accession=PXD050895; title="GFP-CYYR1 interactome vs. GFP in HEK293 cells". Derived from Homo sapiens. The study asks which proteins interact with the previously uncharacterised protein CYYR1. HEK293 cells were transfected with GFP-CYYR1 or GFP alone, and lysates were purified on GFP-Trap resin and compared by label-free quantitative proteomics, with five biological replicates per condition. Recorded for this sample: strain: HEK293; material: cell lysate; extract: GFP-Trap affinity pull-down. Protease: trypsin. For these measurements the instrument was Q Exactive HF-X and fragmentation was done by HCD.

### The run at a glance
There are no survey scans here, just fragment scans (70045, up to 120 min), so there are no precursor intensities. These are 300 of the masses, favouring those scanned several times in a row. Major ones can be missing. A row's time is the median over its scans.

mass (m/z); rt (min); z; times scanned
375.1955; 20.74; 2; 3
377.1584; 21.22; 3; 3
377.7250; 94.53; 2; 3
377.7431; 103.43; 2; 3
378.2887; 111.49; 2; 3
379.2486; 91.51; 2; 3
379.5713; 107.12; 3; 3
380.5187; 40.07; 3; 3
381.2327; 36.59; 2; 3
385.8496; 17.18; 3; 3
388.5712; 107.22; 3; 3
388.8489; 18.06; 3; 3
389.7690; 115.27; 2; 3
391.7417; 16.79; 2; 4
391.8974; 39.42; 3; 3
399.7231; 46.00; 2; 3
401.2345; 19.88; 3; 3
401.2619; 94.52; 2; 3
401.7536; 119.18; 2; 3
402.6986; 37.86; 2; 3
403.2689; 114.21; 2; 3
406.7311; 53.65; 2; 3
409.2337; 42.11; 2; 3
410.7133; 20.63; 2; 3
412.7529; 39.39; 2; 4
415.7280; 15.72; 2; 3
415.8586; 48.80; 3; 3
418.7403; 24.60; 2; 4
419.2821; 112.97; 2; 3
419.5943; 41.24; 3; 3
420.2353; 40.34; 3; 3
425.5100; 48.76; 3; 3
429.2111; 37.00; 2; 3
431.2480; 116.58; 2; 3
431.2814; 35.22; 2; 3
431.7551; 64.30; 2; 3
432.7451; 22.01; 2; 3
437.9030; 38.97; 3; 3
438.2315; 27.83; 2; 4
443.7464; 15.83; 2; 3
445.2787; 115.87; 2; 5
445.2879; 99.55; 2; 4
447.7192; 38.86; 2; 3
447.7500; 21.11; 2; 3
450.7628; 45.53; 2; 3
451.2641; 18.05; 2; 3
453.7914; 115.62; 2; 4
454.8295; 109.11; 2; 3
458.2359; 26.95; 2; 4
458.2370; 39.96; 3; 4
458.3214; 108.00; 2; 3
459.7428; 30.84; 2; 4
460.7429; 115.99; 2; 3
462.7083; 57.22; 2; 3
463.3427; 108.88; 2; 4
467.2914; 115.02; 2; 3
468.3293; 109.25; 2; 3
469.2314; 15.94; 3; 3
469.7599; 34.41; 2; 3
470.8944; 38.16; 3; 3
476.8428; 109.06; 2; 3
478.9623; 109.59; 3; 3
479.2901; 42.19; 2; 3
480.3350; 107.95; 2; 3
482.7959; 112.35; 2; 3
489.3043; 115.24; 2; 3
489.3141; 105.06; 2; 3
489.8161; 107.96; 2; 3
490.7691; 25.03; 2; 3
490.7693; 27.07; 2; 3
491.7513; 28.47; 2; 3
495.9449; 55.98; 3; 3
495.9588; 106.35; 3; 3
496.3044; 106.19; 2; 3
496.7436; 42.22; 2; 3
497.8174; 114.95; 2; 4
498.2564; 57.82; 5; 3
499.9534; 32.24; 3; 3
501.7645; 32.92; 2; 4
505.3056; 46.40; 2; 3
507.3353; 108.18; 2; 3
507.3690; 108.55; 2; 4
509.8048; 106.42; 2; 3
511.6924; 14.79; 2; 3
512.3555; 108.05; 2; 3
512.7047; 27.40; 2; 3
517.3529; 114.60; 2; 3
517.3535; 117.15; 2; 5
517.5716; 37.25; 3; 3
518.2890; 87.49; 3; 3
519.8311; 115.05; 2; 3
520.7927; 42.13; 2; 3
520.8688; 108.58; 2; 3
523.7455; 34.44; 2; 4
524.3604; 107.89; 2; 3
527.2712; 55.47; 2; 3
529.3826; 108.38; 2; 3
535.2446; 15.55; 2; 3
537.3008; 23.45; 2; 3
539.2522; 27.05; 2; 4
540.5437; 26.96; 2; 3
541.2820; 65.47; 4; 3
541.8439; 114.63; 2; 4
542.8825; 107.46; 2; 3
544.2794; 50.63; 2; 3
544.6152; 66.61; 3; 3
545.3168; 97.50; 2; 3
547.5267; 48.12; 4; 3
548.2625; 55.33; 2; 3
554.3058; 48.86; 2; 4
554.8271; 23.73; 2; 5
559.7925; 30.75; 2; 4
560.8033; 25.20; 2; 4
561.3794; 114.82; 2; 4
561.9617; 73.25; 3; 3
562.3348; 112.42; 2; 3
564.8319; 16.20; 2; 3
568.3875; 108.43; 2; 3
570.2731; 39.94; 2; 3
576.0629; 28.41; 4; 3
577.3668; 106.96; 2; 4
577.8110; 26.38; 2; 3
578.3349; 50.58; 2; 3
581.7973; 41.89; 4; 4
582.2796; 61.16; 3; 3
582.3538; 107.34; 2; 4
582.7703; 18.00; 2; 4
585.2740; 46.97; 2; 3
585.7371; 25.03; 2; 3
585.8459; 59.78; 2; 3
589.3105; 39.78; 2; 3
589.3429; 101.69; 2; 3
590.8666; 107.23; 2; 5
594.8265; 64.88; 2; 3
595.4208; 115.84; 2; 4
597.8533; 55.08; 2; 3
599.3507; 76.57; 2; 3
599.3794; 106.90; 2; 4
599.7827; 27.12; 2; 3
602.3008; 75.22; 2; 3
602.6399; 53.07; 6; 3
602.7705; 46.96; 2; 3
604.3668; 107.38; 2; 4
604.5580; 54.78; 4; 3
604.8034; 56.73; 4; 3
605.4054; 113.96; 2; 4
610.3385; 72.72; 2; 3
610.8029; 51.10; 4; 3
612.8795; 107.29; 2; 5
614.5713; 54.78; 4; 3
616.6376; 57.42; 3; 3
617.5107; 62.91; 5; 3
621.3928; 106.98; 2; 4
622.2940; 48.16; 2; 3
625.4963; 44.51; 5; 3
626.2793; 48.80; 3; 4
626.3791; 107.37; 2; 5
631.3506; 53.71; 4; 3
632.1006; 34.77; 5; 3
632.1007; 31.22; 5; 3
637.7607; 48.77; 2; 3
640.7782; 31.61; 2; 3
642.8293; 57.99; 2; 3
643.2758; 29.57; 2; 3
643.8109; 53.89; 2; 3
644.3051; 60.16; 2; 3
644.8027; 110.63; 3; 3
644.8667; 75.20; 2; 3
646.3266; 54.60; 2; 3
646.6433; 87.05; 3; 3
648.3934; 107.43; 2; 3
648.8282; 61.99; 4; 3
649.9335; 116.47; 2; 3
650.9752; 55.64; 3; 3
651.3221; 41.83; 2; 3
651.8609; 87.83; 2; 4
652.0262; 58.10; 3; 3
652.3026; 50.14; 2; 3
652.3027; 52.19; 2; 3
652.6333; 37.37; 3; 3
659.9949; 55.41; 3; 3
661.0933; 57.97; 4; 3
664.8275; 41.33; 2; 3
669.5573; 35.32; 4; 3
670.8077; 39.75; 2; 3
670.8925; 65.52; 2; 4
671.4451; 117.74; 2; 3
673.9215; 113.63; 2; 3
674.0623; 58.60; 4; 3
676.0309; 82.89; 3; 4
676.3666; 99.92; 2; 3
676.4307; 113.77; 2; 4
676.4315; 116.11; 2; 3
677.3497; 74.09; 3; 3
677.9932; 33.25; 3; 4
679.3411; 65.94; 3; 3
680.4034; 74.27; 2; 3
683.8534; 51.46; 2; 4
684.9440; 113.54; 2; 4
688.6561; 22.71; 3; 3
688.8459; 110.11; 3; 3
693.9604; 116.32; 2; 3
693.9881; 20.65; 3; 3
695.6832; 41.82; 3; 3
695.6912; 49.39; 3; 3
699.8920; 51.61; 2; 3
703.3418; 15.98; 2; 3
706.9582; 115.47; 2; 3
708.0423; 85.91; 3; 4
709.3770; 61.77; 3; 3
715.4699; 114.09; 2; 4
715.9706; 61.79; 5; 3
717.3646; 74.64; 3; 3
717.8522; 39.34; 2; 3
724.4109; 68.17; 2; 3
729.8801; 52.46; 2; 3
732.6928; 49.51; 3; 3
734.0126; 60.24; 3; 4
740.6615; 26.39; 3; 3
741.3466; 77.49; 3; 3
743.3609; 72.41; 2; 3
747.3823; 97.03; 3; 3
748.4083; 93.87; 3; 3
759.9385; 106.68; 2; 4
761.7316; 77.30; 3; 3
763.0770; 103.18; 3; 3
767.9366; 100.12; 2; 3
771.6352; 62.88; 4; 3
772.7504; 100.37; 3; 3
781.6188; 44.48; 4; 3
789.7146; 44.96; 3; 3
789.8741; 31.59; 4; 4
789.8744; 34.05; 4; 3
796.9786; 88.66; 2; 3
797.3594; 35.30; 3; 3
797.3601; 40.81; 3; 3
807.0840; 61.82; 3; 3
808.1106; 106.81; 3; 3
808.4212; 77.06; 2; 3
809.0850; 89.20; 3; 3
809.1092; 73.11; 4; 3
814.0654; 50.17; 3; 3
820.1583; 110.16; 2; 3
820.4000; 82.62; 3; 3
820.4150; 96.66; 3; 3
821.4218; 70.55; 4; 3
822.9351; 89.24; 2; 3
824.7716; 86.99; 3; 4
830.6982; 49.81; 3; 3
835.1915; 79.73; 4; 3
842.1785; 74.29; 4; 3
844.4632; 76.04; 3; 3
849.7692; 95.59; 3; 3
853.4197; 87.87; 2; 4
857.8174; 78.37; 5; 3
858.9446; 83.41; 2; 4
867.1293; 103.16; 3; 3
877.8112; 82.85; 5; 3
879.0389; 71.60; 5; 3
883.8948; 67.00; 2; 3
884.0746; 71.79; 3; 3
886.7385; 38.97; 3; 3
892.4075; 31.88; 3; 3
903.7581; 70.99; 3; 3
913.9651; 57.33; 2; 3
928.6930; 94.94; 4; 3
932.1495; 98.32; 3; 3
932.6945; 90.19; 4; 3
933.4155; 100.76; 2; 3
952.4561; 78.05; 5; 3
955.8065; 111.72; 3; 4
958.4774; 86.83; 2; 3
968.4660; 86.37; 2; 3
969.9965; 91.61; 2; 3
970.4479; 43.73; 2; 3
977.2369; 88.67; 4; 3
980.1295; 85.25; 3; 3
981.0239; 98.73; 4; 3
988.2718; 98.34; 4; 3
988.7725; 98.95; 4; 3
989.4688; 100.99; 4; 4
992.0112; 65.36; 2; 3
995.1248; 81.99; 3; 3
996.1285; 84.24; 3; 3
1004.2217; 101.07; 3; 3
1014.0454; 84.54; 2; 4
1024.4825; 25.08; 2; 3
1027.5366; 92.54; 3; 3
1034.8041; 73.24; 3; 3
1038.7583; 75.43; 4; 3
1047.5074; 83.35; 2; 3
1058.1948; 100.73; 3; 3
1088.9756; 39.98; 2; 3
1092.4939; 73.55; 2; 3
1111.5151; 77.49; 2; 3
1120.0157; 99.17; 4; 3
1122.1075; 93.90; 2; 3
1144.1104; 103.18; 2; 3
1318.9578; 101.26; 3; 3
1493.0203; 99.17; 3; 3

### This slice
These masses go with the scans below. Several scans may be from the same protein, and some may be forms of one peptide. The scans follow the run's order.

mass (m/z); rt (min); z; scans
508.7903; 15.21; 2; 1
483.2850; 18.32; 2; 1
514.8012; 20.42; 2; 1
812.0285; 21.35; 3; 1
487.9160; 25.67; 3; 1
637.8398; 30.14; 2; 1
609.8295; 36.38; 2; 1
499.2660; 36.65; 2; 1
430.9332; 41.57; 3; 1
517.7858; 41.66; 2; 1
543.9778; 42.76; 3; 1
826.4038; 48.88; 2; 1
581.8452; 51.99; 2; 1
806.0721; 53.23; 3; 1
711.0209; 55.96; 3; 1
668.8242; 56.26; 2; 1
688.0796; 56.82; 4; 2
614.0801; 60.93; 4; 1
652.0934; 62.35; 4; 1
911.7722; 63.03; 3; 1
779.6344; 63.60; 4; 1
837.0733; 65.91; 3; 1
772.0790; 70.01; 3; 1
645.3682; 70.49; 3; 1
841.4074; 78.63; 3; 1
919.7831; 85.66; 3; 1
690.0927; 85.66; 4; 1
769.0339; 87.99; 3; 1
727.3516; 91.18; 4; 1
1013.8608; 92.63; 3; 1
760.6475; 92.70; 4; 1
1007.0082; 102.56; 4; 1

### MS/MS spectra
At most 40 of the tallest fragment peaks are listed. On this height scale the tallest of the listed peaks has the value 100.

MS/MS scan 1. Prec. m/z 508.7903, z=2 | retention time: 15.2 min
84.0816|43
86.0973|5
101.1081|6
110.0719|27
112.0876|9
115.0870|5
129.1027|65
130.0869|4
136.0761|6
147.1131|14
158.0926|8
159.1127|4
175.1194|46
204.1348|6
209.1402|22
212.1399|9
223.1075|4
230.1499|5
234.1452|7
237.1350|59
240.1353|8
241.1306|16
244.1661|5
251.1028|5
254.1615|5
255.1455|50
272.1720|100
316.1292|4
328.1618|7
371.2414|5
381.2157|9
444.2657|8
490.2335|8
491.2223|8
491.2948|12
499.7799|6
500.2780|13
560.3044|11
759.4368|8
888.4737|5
ID: KEAKPSATGK
Estimated probability: 90%
Ions assigned:
84.0816  imm. K-NH3
101.1081  a1
129.1027  y1-H2O
130.0869  y1-NH3
147.1131  y1
204.1348  y2
230.1499  a2
240.1353  b2-H2O
500.2780  precursor-NH3^2+
560.3044  y6
759.4368  y8
888.4737  y9

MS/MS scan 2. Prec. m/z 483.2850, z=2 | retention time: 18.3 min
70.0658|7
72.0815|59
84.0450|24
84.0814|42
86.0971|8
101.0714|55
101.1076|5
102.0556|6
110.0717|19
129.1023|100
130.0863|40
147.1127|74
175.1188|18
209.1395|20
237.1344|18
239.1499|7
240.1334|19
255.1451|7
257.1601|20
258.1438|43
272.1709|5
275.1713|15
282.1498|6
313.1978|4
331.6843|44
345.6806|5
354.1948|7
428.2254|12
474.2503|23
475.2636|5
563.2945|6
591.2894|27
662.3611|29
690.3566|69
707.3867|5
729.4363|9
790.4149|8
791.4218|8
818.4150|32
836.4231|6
ID: HVVGEIRR
Estimated probability: 90%
Ions assigned:
72.0815  imm. V
84.0450  imm. E-H2O
86.0971  imm. L/I
102.0556  imm. E
110.0717  imm. H
175.1188  y1
209.1395  a2
237.1344  b2
729.4363  y6
Probable second peptide in the scan: VGRDYVQK, 2+, precursor 482.76. Ions: y1 147.1127, y2 275.1713, b3 313.1978, b4 428.2254, b5 591.2894, b6 690.3566, b7 818.4150

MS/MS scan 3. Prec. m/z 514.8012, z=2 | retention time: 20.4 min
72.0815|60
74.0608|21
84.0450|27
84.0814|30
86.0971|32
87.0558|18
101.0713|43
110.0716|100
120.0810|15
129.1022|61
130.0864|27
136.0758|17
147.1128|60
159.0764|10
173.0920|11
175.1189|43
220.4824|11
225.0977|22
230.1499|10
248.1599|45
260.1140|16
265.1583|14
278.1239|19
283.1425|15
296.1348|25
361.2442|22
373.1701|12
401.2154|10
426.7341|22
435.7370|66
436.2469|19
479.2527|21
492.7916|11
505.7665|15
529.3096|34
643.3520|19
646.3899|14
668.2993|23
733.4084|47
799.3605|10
ID: TAQAAAALRR
Estimated probability: 60%
Ions assigned:
74.0608  a1
84.0450  imm. Q-NH3
86.0971  imm. L/I
101.0713  imm. Q
173.0920  b2
175.1189  y1
283.1425  b3-H2O
Probable second peptide in the scan: ASHSAVDITK, 2+, precursor 514.77. Ions: y1 147.1128, b2 159.0764, y2 248.1599, b3 296.1348, y3 361.2442, b7 668.2993, y7 733.4084

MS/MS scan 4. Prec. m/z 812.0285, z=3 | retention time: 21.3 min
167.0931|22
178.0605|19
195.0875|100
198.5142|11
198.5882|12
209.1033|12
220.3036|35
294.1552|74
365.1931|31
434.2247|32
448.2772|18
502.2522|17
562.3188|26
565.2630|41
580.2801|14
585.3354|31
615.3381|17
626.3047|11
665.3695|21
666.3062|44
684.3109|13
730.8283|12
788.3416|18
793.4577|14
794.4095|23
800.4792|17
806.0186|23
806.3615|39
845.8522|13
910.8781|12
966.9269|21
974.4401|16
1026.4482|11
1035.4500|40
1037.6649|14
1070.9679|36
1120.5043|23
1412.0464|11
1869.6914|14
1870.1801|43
ID: GHVAHLEDDEGDDDESKHSTLK
Estimated probability: 99%
Ions assigned:
167.0931  a2
195.0875  b2
209.1033  int. AH
294.1552  b3
365.1931  b4
448.2772  y4
502.2522  b5
580.2801  y10^2+
585.3354  y5
615.3381  b6
666.3062  y12^2+
730.8283  y13^2+
788.3416  y14^2+
806.0186  precursor-H2O^3+
806.3615  precursor-NH3^3+
845.8522  y15^2+
966.9269  y17^2+
974.4401  b9
1026.4482  y18-H2O^2+
1035.4500  y18^2+
1070.9679  y19^2+
1120.5043  y20^2+

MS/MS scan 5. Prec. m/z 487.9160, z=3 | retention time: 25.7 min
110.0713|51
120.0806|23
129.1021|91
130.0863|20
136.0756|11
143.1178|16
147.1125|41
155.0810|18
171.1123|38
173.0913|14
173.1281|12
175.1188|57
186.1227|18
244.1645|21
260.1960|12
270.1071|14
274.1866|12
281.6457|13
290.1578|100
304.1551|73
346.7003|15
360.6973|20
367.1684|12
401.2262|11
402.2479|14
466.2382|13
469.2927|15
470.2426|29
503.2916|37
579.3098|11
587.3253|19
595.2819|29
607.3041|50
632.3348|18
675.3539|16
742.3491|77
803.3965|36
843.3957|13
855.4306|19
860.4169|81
ID: ARQNHLFEQYR
Estimated probability: 99%
Ions assigned:
110.0713  imm. H
120.0806  imm. F
136.0756  imm. Y
175.1188  y1
304.1551  b5^2+
360.6973  b6^2+
466.2382  y3
470.2426  b4
579.3098  a5
595.2819  y4
607.3041  b5
742.3491  y5
855.4306  y6

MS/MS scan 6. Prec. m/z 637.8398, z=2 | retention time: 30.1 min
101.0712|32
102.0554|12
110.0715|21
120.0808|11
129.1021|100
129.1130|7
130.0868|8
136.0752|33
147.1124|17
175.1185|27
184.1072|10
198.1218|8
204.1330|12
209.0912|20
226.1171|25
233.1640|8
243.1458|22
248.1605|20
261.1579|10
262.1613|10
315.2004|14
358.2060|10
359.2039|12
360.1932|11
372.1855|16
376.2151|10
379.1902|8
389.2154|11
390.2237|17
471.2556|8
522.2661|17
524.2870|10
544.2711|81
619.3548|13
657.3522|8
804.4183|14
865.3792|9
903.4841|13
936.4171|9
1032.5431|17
ID: NKEVFIPQDGK
Estimated probability: 99%
Ions assigned:
101.0712  imm. Q
102.0554  imm. E
120.0808  imm. F
129.1021  y1-H2O
130.0868  y1-NH3
147.1124  y1
204.1330  y2
226.1171  b2-NH3
243.1458  b2
372.1855  b3
471.2556  b4
544.2711  y5
657.3522  y6
804.4183  y7
903.4841  y8
1032.5431  y9

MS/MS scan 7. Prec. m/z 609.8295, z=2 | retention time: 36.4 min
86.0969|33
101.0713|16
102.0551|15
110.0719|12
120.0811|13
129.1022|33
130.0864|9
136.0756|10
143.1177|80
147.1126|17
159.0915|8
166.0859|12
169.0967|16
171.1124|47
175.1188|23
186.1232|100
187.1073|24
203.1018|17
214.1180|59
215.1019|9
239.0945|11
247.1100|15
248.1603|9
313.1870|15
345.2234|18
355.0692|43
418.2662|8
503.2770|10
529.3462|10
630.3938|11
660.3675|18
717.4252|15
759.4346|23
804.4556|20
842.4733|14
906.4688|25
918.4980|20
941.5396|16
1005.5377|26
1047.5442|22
ID: NVVM[+15.9949]VNQGLTK
Estimated probability: 99%
Ions assigned:
86.0969  imm. L/I
101.0713  imm. Q
129.1022  y1-H2O
130.0864  y1-NH3
147.1126  y1
186.1232  a2
214.1180  b2
248.1603  y2
313.1870  b3
418.2662  y4
503.2770  y9^2+
660.3675  y6
759.4346  y7
842.4733  y8-CH4SO
906.4688  y8
941.5396  y9-CH4SO
1005.5377  y9

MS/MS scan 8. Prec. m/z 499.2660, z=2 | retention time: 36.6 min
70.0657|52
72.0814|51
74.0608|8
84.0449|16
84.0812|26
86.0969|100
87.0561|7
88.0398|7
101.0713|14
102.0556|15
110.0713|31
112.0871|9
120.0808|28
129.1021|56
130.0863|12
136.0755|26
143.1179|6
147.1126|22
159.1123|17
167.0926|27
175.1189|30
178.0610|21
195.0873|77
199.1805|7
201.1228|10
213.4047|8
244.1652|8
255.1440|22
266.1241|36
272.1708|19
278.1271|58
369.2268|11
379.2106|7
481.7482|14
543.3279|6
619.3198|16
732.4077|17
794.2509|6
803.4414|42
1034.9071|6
ID: GHALLIDCR
Estimated probability: 99%
Ions assigned:
86.0969  imm. L/I
88.0398  imm. D
110.0713  imm. H
112.0871  imm. R-NH3
167.0926  a2
175.1189  y1
195.0873  b2
266.1241  b3
278.1271  y2
379.2106  b4
619.3198  y5
732.4077  y6
803.4414  y7

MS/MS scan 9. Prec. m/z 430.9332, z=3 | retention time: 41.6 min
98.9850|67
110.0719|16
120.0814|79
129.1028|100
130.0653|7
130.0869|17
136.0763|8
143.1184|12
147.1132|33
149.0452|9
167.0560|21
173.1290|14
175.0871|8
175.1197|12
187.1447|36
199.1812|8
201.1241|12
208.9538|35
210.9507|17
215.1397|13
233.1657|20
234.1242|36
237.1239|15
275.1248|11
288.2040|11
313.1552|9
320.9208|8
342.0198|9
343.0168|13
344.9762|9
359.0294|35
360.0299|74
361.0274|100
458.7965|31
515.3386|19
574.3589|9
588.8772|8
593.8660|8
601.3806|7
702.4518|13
ID: NFITIKDALKK
Estimated probability: 90%
Ions assigned:
120.0814  imm. F
129.1028  y1-H2O
130.0869  y1-NH3
147.1132  y1
234.1242  a2
458.7965  y8^2+
515.3386  y9^2+
574.3589  y5
588.8772  y10^2+
702.4518  y6

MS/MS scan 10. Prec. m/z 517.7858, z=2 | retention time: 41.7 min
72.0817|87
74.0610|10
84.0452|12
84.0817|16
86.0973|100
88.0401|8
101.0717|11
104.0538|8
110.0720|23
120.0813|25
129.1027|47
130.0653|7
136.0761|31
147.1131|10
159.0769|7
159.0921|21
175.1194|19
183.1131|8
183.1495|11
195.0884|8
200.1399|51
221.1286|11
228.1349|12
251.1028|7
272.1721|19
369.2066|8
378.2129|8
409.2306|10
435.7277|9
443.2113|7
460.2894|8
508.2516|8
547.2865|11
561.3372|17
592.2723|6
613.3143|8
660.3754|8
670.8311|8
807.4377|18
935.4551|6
ID: NIFLTQNGK
Estimated probability: 99%
Ions assigned:
74.0610  imm. T
84.0452  imm. Q-NH3
84.0817  imm. K-NH3
86.0973  imm. L/I
101.0717  imm. Q
120.0813  imm. F
129.1027  y1-H2O
147.1131  y1
200.1399  a2
228.1349  b2
547.2865  y5
660.3754  y6
807.4377  y7

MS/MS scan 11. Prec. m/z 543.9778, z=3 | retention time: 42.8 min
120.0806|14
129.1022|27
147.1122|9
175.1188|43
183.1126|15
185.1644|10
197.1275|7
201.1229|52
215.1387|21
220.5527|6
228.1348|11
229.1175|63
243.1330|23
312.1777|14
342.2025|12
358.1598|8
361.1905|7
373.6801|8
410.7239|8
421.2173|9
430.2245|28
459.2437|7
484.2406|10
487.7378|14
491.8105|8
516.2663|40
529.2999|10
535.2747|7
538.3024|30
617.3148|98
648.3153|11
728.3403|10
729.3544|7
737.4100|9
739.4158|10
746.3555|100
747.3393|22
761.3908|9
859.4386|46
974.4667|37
ID: RNTFELITVRPQR
Estimated probability: 90%
Ions assigned:
120.0806  imm. F
175.1188  y1
491.8105  y8^2+
538.3024  precursor-NH3^3+
648.3153  b5
737.4100  y12^2+
739.4158  y6-NH3
761.3908  b6
Probable second peptide in the scan: LDIETGFHR, 2+, precursor 544.28. Ions: b2 229.1175, y2 312.1777, b3 342.2025, y3 459.2437, y4 516.2663, y5 617.3148, y6 746.3555, y7 859.4386, y8 974.4667

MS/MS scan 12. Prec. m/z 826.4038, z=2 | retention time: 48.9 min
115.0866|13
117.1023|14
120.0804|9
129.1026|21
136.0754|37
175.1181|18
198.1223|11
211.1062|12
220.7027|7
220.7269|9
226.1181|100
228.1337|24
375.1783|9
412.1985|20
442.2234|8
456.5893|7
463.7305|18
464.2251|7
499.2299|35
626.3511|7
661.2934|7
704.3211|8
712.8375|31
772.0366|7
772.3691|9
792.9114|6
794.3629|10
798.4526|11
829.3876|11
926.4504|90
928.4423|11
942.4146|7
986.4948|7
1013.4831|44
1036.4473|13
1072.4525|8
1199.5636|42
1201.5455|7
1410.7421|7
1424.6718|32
ID: VQPQWSPPAGTQPCR
Estimated probability: 99%
Ions assigned:
175.1181  y1
198.1223  int. QP-CO
211.1062  b2-NH3
226.1181  int. QP
228.1337  b2
375.1783  y3
412.1985  int. PQW
463.7305  y9^2+
499.2299  int. PQWS
704.3211  y13-NH3^2+
712.8375  y13^2+
829.3876  y8
926.4504  y9
1013.4831  y10
1199.5636  y11
1424.6718  y13

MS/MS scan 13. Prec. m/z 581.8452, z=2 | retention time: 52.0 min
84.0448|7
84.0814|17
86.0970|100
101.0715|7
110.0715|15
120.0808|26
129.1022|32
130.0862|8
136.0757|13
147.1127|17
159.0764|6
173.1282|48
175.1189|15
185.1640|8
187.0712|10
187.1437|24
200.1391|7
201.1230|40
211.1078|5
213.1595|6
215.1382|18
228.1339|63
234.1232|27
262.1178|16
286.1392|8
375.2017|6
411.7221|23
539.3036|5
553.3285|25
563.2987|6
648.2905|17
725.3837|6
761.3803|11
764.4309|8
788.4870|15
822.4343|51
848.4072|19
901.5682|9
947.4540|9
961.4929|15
ID: NFITIKDALK
Estimated probability: 90%
Ions assigned:
84.0814  imm. K-NH3
86.0970  imm. L/I
120.0808  imm. F
129.1022  y1-H2O
130.0862  y1-NH3
147.1127  y1
234.1232  a2
262.1178  b2
375.2017  b3
788.4870  y7
901.5682  y8

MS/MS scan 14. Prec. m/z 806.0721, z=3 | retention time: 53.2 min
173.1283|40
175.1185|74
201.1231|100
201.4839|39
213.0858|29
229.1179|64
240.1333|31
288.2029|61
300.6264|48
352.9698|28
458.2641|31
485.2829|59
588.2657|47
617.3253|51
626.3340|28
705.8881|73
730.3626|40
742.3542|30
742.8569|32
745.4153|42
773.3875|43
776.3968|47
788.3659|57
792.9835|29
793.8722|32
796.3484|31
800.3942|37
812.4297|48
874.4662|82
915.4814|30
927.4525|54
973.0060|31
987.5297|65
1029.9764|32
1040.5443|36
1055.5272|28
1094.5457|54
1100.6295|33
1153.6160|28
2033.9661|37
ID: VENEDMNKDQILLEKEAELR
Estimated probability: 99%
Ions assigned:
175.1185  y1
201.1231  a2
229.1179  b2
288.2029  y2
617.3253  y5
745.4153  y6
800.3942  precursor-NH3^3+
874.4662  y7
915.4814  y15^2+
973.0060  y16^2+
1094.5457  y18^2+
1100.6295  y9

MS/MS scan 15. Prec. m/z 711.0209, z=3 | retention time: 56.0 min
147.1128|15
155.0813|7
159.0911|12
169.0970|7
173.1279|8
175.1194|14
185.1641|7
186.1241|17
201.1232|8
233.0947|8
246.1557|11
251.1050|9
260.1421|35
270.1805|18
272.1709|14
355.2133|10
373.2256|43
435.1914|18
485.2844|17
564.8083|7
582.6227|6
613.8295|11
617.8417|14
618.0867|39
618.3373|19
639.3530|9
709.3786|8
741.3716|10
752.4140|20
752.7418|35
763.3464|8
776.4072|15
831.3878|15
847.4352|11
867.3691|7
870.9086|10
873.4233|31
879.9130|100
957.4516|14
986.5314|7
ID: MKIPPSEMFLSETDKYSK
Estimated probability: 90%
Ions assigned:
147.1128  y1
260.1421  b2
355.2133  b3-H2O
373.2256  b3
741.3716  y6
831.3878  y14^2+
870.9086  y15-H2O^2+
879.9130  y15^2+
957.4516  y8

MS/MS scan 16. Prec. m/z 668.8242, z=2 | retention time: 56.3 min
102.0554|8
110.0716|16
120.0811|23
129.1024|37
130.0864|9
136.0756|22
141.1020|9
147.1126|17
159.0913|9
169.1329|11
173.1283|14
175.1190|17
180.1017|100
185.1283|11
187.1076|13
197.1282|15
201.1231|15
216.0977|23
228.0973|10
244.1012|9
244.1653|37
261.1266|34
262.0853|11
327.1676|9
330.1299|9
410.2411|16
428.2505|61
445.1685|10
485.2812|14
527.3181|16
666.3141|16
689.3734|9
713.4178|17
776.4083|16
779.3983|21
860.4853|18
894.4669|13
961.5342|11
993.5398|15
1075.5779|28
ID: TNNDILSSCEIK
Estimated probability: 90%
Ions assigned:
102.0554  imm. E
129.1024  y1-H2O
130.0864  y1-NH3
147.1126  y1
216.0977  b2
445.1685  b4
666.3141  y6
779.3983  y7
Probable second peptide in the scan: IM[+15.9949]NTFSVVPSPK, 2+, precursor 668.35. Ions: y2 244.1653, b2 261.1266, y4 428.2505, y5 527.3181, y7 713.4178, y8 860.4853, y9 961.5342, y10 1075.5779

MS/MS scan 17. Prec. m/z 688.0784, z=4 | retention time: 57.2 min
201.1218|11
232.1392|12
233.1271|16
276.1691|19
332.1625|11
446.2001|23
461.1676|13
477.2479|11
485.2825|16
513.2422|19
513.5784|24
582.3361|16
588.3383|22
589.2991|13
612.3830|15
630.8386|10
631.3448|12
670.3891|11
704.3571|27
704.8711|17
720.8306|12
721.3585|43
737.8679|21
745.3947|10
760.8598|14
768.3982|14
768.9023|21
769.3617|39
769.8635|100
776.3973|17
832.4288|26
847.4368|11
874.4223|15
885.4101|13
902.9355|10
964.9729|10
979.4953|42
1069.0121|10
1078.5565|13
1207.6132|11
ID: FKPAYNPYTEPSM[+15.9949]EVFSYHQGLK
Estimated probability: 90%
Ions assigned:
276.1691  b2
446.2001  int. PAYN
461.1676  int. EPSM[+15.9949]
513.5784  y13^3+
582.3361  y5
721.3585  b6
737.8679  y13-CH4SO^2+
745.3947  y6
760.8598  y13-H2O^2+
769.3617  y19^3+
769.8635  y13^2+
832.4288  y7
979.4953  y8
1078.5565  y9
1207.6132  y10

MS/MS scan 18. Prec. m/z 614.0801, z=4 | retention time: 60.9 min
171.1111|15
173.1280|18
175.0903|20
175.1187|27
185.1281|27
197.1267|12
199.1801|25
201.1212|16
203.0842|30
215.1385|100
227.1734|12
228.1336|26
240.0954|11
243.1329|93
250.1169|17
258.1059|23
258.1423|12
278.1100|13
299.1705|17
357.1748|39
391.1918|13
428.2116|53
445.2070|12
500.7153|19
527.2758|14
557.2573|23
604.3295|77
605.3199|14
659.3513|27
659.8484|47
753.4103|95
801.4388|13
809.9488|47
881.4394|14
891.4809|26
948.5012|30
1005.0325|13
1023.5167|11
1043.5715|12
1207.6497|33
ID: LEMALNYLGIQPTKEQHQALR
Estimated probability: 90%
Ions assigned:
171.1111  int. LG
175.0903  int. MA-CO
175.1187  y1
185.1281  int. AL
203.0842  int. MA
215.1385  a2
228.1336  int. LN
240.0954  int. EQ-H2O
243.1329  b2
250.1169  int. NY-CO
258.1059  int. EQ
258.1423  int. KE
278.1100  int. NY
299.1705  int. ALN
445.2070  b4
604.3295  y10^2+
659.3513  y11-H2O^2+
659.8484  y11-NH3^2+
753.4103  y13^2+
801.4388  y14-NH3^2+
809.9488  y14^2+
891.4809  y15^2+
1005.0325  y17^2+
1207.6497  y10

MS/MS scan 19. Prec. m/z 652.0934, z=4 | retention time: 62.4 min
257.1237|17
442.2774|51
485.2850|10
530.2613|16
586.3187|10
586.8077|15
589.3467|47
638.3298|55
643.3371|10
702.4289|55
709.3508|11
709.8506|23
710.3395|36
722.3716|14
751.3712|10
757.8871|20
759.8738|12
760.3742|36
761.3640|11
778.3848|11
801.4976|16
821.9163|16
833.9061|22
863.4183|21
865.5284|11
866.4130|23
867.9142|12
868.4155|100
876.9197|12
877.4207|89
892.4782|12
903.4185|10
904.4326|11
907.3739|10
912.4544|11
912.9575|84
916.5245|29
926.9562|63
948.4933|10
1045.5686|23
ID: LKPGDQLVSVNKESMIGVSFEEAK
Estimated probability: 60%
Ions assigned:
710.3395  y6
866.4130  y8
Probable second peptide in the scan: AGQEDVLFPVAR, 2+, precursor 651.35. Ions: b3 257.1237, y4 442.2774, y5 589.3467, y6 702.4289, y7 801.4976, y8 916.5245, y9 1045.5686

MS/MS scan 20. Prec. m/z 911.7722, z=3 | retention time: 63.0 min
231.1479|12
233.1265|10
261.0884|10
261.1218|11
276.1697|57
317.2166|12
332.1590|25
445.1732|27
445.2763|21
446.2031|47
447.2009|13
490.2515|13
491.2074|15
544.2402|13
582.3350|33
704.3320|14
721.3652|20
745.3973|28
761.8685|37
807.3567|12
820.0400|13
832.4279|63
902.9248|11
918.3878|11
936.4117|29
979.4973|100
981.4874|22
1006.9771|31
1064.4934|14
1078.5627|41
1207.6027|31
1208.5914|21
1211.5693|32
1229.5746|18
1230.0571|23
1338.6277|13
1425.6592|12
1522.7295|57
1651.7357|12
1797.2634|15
Compared with scan 17, this peptide measures about 15.99 Da lighter. Recurring here: that scan's b2, b6, y5, y6, y7, y8, y9 and y10. Shifted by that mass, divided by the ion's charge: that scan's y13^2+ to 761.8685.
ID: FKPAYNPYTEPSMEVFSYHQGLK
Estimated probability: 99%
Ions assigned:
233.1265  int. PY-CO
261.0884  int. ME
261.1218  int. PY
276.1697  b2
317.2166  y3
332.1590  int. PAY
445.1732  int. EPSM
445.2763  y4
446.2031  int. PAYN
490.2515  y8^2+
544.2402  int. PSMEV
582.3350  y5
704.3320  b6-NH3
721.3652  b6
745.3973  y6
761.8685  y13^2+
832.4279  y7
979.4973  y8
981.4874  b8
1006.9771  y17^2+
1078.5627  y9
1207.6027  y10
1211.5693  b10
1229.5746  y21^2+
1522.7295  y13

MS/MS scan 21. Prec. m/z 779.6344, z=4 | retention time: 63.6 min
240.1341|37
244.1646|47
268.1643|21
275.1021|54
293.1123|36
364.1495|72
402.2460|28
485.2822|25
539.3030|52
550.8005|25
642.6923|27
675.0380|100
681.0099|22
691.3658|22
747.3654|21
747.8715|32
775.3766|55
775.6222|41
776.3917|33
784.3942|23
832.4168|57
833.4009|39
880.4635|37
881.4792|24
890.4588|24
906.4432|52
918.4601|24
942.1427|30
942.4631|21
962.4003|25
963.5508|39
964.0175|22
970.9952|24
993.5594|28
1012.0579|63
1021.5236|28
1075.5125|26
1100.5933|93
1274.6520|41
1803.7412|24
ID: [+42.0106]-SYAEKPDEITKDEWMEKLNNLHVQR
Estimated probability: 90%
Ions assigned:
275.1021  b2-H2O
293.1123  b2
364.1495  b3
402.2460  y3
539.3030  y4
681.0099  y16^3+
691.3658  y11^2+
775.3766  precursor-NH3^4+
775.6222  precursor-NH3^4+ iso1
832.4168  y20^3+
880.4635  y7
906.4432  y14^2+
962.4003  b8
993.5594  y8
1075.5125  b9

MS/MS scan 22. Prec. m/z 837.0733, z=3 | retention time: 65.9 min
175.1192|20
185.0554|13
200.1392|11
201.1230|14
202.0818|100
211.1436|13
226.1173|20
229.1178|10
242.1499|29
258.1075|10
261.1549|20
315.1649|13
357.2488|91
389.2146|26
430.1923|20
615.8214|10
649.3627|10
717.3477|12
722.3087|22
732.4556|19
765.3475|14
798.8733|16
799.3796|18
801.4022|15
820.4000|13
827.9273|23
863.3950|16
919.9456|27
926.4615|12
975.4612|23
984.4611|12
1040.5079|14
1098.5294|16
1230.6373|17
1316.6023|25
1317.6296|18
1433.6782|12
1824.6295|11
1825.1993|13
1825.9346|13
ID: SNLDLQLEYGQGHQGGYFLGANK
Estimated probability: 99%
Ions assigned:
185.0554  b2-NH3
201.1230  int. LD-CO
202.0818  b2
229.1178  int. LD
242.1499  int. LQ
261.1549  y2
315.1649  b3
389.2146  y4
430.1923  b4
649.3627  y6
717.3477  y14^2+
798.8733  y15^2+
799.3796  y15^2+ iso1
863.3950  y16^2+
919.9456  y17^2+
926.4615  y9
975.4612  y18-NH3^2+
1040.5079  y19^2+
1433.6782  y14

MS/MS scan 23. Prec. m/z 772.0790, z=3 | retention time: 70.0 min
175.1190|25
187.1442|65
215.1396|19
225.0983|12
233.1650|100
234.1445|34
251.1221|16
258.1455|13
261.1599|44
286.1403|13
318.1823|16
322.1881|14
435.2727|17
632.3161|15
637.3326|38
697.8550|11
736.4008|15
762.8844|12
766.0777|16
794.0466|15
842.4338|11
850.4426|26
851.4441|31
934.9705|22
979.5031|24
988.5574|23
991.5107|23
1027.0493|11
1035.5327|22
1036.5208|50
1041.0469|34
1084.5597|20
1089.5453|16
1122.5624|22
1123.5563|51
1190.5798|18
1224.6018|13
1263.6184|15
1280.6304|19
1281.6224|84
ID: ESLREVQLEELEAARDLVSK
Estimated probability: 90%
Ions assigned:
215.1396  y4-NH3^2+
234.1445  y2
766.0777  precursor-H2O^3+
842.4338  b7
934.9705  b16^2+
991.5107  b17^2+
1041.0469  b18^2+
1084.5597  b9
Probable second peptide in the scan: FLGTSGQNVSDIFR, 2+, precursor 770.89. Ions: y1 175.1190, b2 261.1599, b3 318.1823, y2 322.1881, y3 435.2727, y5 637.3326, y6 736.4008, y7 850.4426

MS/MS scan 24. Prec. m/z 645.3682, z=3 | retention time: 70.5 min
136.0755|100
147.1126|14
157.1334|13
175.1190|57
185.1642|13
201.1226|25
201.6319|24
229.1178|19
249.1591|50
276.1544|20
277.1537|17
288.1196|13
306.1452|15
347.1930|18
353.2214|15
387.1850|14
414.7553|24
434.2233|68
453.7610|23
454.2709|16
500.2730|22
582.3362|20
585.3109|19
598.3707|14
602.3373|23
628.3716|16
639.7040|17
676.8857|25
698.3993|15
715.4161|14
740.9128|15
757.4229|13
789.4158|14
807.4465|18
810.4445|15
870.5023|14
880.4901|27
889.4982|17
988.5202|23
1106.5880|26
ID: [+42.0106]-AALRQPQVAELLAEARR
Estimated probability: 99%
Ions assigned:
175.1190  y1
201.6319  y3^2+
414.7553  y7^2+
453.7610  b8^2+
454.2709  b4
582.3362  b5
585.3109  y5-NH3
602.3373  y5
676.8857  y12^2+
698.3993  y6-NH3
715.4161  y6
740.9128  y13^2+
807.4465  b7
810.4445  y14-NH3^2+
880.4901  b16^2+
889.4982  b8-NH3
1106.5880  b10

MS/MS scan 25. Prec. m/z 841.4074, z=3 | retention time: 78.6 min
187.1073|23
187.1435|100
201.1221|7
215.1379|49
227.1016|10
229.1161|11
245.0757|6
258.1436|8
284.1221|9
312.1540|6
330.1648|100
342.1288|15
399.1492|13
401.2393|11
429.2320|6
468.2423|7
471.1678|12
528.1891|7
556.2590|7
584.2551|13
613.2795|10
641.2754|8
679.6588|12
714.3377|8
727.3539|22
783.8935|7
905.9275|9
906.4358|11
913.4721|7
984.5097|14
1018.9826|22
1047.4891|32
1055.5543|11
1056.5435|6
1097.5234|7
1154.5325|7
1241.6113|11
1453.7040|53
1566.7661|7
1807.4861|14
ID: TLDVGPEDELPDWAAAKEFYQK
Estimated probability: 99%
Ions assigned:
187.1435  a2
201.1221  int. LD-CO
215.1379  b2
227.1016  int. PE
229.1161  int. LD
245.0757  int. ED
258.1436  y2-NH3
284.1221  int. GPE
312.1540  b3-H2O
330.1648  b3
342.1288  int. PED
399.1492  int. GPED
401.2393  a4
429.2320  b4
468.2423  b5-H2O
471.1678  int. PEDE
584.2551  int. PEDEL
714.3377  y5
727.3539  y12^2+
783.8935  y13^2+
905.9275  y15^2+
906.4358  y15^2+ iso1
913.4721  y7
984.5097  y8
1018.9826  y17^2+
1047.4891  y18^2+
1055.5543  y9
1154.5325  y20^2+
1241.6113  y10
1453.7040  y12
1566.7661  y13

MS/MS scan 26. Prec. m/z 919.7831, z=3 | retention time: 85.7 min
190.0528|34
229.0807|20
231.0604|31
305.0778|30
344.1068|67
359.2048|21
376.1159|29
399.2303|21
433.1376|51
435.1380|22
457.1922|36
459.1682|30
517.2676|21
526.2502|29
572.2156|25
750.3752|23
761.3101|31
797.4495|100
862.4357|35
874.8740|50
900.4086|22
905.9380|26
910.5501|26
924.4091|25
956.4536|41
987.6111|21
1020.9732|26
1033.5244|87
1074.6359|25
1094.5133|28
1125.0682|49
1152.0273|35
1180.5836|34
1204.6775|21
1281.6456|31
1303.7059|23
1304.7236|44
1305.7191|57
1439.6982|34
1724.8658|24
ID: FWEGDFHRDMEALNVLPPDVLTR
Estimated probability: 60%
Ions assigned:
376.1159  int. DME
399.2303  y7^2+
761.3101  b12^2+
797.4495  y7
874.8740  b14^2+
924.4091  b15^2+
1020.9732  b17-NH3^2+

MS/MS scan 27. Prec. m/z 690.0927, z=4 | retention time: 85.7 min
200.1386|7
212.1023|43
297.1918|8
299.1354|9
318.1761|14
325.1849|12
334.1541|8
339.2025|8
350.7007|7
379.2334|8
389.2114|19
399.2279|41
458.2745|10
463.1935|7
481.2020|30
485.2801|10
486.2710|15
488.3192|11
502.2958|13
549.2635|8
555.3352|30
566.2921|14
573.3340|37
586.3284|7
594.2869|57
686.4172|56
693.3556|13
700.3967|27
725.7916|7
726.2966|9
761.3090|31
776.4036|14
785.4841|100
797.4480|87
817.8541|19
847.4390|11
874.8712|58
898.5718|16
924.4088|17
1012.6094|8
ID: FWEGDFHRDMEALNVLPPDVLTR
Estimated probability: 90%
Ions assigned:
334.1541  b2
350.7007  y6^2+
399.2279  y7^2+
463.1935  b3
488.3192  y4
700.3967  y6
725.7916  b11^2+
726.2966  b11^2+ iso1
761.3090  b12^2+
797.4480  y7
817.8541  b13^2+
874.8712  b14^2+
924.4088  b15^2+

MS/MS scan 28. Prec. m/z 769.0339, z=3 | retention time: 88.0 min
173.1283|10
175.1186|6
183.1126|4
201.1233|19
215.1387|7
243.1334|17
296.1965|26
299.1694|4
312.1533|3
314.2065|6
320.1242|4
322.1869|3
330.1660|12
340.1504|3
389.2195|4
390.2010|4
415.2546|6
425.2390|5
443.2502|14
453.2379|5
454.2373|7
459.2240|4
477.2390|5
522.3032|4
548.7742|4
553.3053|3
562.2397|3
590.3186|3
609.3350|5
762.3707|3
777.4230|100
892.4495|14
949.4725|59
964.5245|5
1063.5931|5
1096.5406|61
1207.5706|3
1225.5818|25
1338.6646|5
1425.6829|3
ID: LANLAATICSWEDDVNHSFAK
Estimated probability: 60%
Ions assigned:
183.1126  y3^2+
201.1233  y2-NH3
299.1694  b3
459.2240  y8^2+
Probable second peptide in the scan: LSLEFGDPASSLFR, 2+, precursor 769.89. Ions: y1 175.1186, b3 314.2065, y2 322.1869, b4 443.2502, y4 522.3032, b5 590.3186, y5 609.3350, b7 762.3707, y7 777.4230, y8 892.4495, y9 949.4725, y10 1096.5406, y11 1225.5818, y12 1338.6646

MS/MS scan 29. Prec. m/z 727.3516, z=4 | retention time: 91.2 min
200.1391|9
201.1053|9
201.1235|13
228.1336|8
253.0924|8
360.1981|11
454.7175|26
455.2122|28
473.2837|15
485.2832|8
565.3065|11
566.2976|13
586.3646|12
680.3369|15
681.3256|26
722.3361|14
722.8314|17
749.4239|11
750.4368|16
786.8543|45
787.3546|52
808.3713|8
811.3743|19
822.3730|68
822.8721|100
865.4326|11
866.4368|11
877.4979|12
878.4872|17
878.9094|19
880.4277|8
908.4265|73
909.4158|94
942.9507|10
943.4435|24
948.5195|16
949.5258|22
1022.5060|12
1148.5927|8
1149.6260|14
ID: DQHDTFFLRDPAEALQLPMDYVQR with an M+1 precursor
Estimated probability: 40%
Competing matches: DQHDTFFLRDPAEALQLPMDYVQ[+0.9840]R - 25%; DQHDTFFLRDPAEALQ[+0.9840]LPMDYVQR - 10%; DQ[+0.9840]HDTFFLRDPAEALQLPMDYVQR - 5%
Ions assigned, assuming the first:
454.7175  y7^2+
565.3065  y4
680.3369  y5
722.3361  b12^2+
722.8314  b12^2+ iso1
786.8543  b13^2+
787.3546  b13^2+ iso1
811.3743  y6
822.3730  b14^2+
822.8721  b14^2+ iso1
878.9094  b15^2+
908.4265  y7
942.9507  b16^2+

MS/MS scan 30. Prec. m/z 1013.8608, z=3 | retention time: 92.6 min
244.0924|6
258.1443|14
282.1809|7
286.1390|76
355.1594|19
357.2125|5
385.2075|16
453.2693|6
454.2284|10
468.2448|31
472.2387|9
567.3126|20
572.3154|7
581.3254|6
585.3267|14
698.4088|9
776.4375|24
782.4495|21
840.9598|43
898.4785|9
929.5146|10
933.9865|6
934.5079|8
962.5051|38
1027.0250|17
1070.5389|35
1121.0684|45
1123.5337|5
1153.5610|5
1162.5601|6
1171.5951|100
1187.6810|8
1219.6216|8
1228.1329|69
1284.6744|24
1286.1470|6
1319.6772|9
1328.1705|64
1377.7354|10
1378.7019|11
ID: DGLVSLLTTSEGADEPQRLQFPLPTAQR
Estimated probability: 99%
Ions assigned:
244.0924  int. GAD
258.1443  a3
286.1390  b3
355.1594  int. EPQ
357.2125  a4
385.2075  b4
454.2284  b5-H2O
472.2387  b5
567.3126  b6-H2O
572.3154  y5
585.3267  b6
698.4088  b7
776.4375  y13^2+
782.4495  y7
840.9598  y14^2+
898.4785  y15^2+
929.5146  y8
933.9865  y16^2+
962.5051  y17^2+
1027.0250  y18^2+
1070.5389  y19^2+
1121.0684  y20^2+
1171.5951  y21^2+
1219.6216  y22-NH3^2+
1228.1329  y22^2+
1284.6744  y23^2+
1319.6772  y24-NH3^2+
1328.1705  y24^2+
1377.7354  y25^2+

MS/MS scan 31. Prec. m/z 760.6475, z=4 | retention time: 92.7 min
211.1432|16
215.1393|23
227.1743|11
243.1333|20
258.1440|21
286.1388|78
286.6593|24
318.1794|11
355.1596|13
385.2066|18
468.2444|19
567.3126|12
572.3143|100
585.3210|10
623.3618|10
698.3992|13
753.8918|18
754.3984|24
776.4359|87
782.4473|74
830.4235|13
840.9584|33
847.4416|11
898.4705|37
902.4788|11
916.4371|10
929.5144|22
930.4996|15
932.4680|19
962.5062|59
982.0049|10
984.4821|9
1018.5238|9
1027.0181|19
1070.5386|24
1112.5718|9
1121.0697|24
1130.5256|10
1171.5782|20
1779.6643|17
The same neutral mass as scan 30, at another charge and at about the same time. Shared peaks include that scan's y13^2+, y14^2+, y15^2+, y17^2+, y18^2+, y19^2+, y20^2+ and y21^2+.
ID: DGLVSLLTTSEGADEPQRLQFPLPTAQR
Estimated probability: 99%
Ions assigned:
211.1432  int. PL
215.1393  int. LT
227.1743  int. LL
258.1440  a3
286.1388  b3
286.6593  y5^2+
355.1596  int. EPQ
385.2066  b4
567.3126  b6-H2O
572.3143  y5
585.3210  b6
623.3618  int. PQRLQ
698.3992  b7
776.4359  y13^2+
782.4473  y7
840.9584  y14^2+
898.4705  y15^2+
929.5144  y8
962.5062  y17^2+
1027.0181  y18^2+
1070.5386  y19^2+
1121.0697  y20^2+
1171.5782  y21^2+

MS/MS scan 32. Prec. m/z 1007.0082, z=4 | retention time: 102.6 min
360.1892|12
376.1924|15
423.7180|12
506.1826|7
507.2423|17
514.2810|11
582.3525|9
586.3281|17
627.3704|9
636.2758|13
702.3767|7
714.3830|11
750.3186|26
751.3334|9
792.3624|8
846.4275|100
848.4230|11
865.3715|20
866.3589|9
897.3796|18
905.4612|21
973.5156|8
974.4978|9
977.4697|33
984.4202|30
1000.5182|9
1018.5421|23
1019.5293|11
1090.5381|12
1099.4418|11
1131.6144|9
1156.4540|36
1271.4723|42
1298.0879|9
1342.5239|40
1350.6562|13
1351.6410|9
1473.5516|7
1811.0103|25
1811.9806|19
ID: VAVLQALASTVNRDTTAVPYVFQDDPYLMPASSLESR
Estimated probability: 60%
Ions assigned:
360.1892  int. VPY
423.7180  y8^2+
506.1826  int. FQDD
582.3525  b6
846.4275  y8
977.4697  y9
1090.5381  y10
1350.6562  y12
1351.6410  y24^2+
1811.0103  b18
Probable second peptide in the scan: LLASEIYDILQSSNMADGDSFNEMNSR, 3+, precursor 1007.46. Ions: y3 376.1924, b5 514.2810, b6 627.3704, y5 636.2758, y6 750.3186, y7 897.3796, b8 905.4612, y8 984.4202, b9 1018.5421, y9 1099.4418, y12 1342.5239

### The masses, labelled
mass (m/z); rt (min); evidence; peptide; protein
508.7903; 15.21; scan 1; KEAKPSATGK; CCNB1
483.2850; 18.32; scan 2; HVVGEIRR; GALK1
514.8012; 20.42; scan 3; TAQAAAALRR (uncertain); GALK1, if the peptide is right
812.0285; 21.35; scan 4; GHVAHLEDDEGDDDESKHSTLK; MAP4K3
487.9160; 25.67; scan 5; ARQNHLFEQYR; CARS1
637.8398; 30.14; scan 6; NKEVFIPQDGK; CARS1
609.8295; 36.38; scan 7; NVVM[+15.9949]VNQGLTK; CCNB1
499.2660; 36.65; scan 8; GHALLIDCR; GALK1
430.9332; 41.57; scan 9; NFITIKDALKK; CARS1
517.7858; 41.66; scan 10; NIFLTQNGK; NEK3
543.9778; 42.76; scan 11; RNTFELITVRPQR; ANLN
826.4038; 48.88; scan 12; VQPQWSPPAGTQPCR; CARS1
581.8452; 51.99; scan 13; NFITIKDALK; CARS1
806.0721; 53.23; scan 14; VENEDMNKDQILLEKEAELR; SEPTIN2
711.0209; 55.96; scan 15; MKIPPSEMFLSETDKYSK; CARS1
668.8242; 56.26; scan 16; TNNDILSSCEIK; STXBP4
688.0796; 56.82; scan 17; FKPAYNPYTEPSM[+15.9949]EVFSYHQGLK; FARSA
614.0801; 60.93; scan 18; LEMALNYLGIQPTKEQHQALR; STXBP4
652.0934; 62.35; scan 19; LKPGDQLVSVNKESMIGVSFEEAK (uncertain); STXBP4, if the peptide is right
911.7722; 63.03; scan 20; FKPAYNPYTEPSMEVFSYHQGLK; FARSA
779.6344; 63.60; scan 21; [+42.0106]-SYAEKPDEITKDEWMEKLNNLHVQR; GID8
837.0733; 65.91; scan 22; SNLDLQLEYGQGHQGGYFLGANK; MAP4K3
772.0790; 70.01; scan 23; ESLREVQLEELEAARDLVSK; GALK1
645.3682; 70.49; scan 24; [+42.0106]-AALRQPQVAELLAEARR; GALK1
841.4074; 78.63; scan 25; TLDVGPEDELPDWAAAKEFYQK; PHKG2
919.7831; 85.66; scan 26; FWEGDFHRDMEALNVLPPDVLTR (uncertain); CARS1, if the peptide is right
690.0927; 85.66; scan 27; FWEGDFHRDMEALNVLPPDVLTR; CARS1
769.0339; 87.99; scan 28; LANLAATICSWEDDVNHSFAK (uncertain); ANLN, if the peptide is right
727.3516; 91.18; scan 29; DQHDTFFLRDPAEALQLPMDYVQR with an M+1 precursor (modification uncertain); FARSA
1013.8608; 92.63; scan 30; DGLVSLLTTSEGADEPQRLQFPLPTAQR; GALK1
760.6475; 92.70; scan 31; DGLVSLLTTSEGADEPQRLQFPLPTAQR; GALK1
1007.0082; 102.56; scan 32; VAVLQALASTVNRDTTAVPYVFQDDPYLMPASSLESR (uncertain); PTCD3, if the peptide is right

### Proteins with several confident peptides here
- Scans 1 and 7: 2 peptides of G2/mitotic-specific cyclin-B1 (CCNB1, P14635). These scans cover residues 64-73 and 386-396 of its 433 residues.
- Scans 2, 8, 23, 24, 30 and 31: 5 peptides of Galactokinase (GALK1, P51570). These scans cover residues 2-18, 70-97, 196-204, 253-272 and 280-287 of its 392 residues. Scan 3 may belong here too.
- Scans 4 and 22: 2 peptides of Mitogen-activated protein kinase kinase kinase kinase 3 (MAP4K3, Q8IVH8). These scans cover residues 371-393 and 407-428 of its 894 residues.
- Scans 5, 6, 9, 12, 13, 15 and 27: 7 peptides of Cysteine--tRNA ligase, cytoplasmic (CARS1, P49589). These scans cover residues 14-28, 38-48, 106-116, 218-240, 413-423 and 683-700 of its 748 residues. Scan 26 may belong here too.
- Scans 16 and 18: 2 peptides of Syntaxin-binding protein 4 (STXBP4, Q6ZWJ1). These scans cover residues 157-168 and 220-240 of its 553 residues. Scan 19 may belong here too.
- Scans 17, 20 and 29: 2 peptides of Phenylalanine--tRNA ligase alpha subunit (FARSA, Q9Y285). These scans cover residues 272-295 and 405-427 of its 508 residues.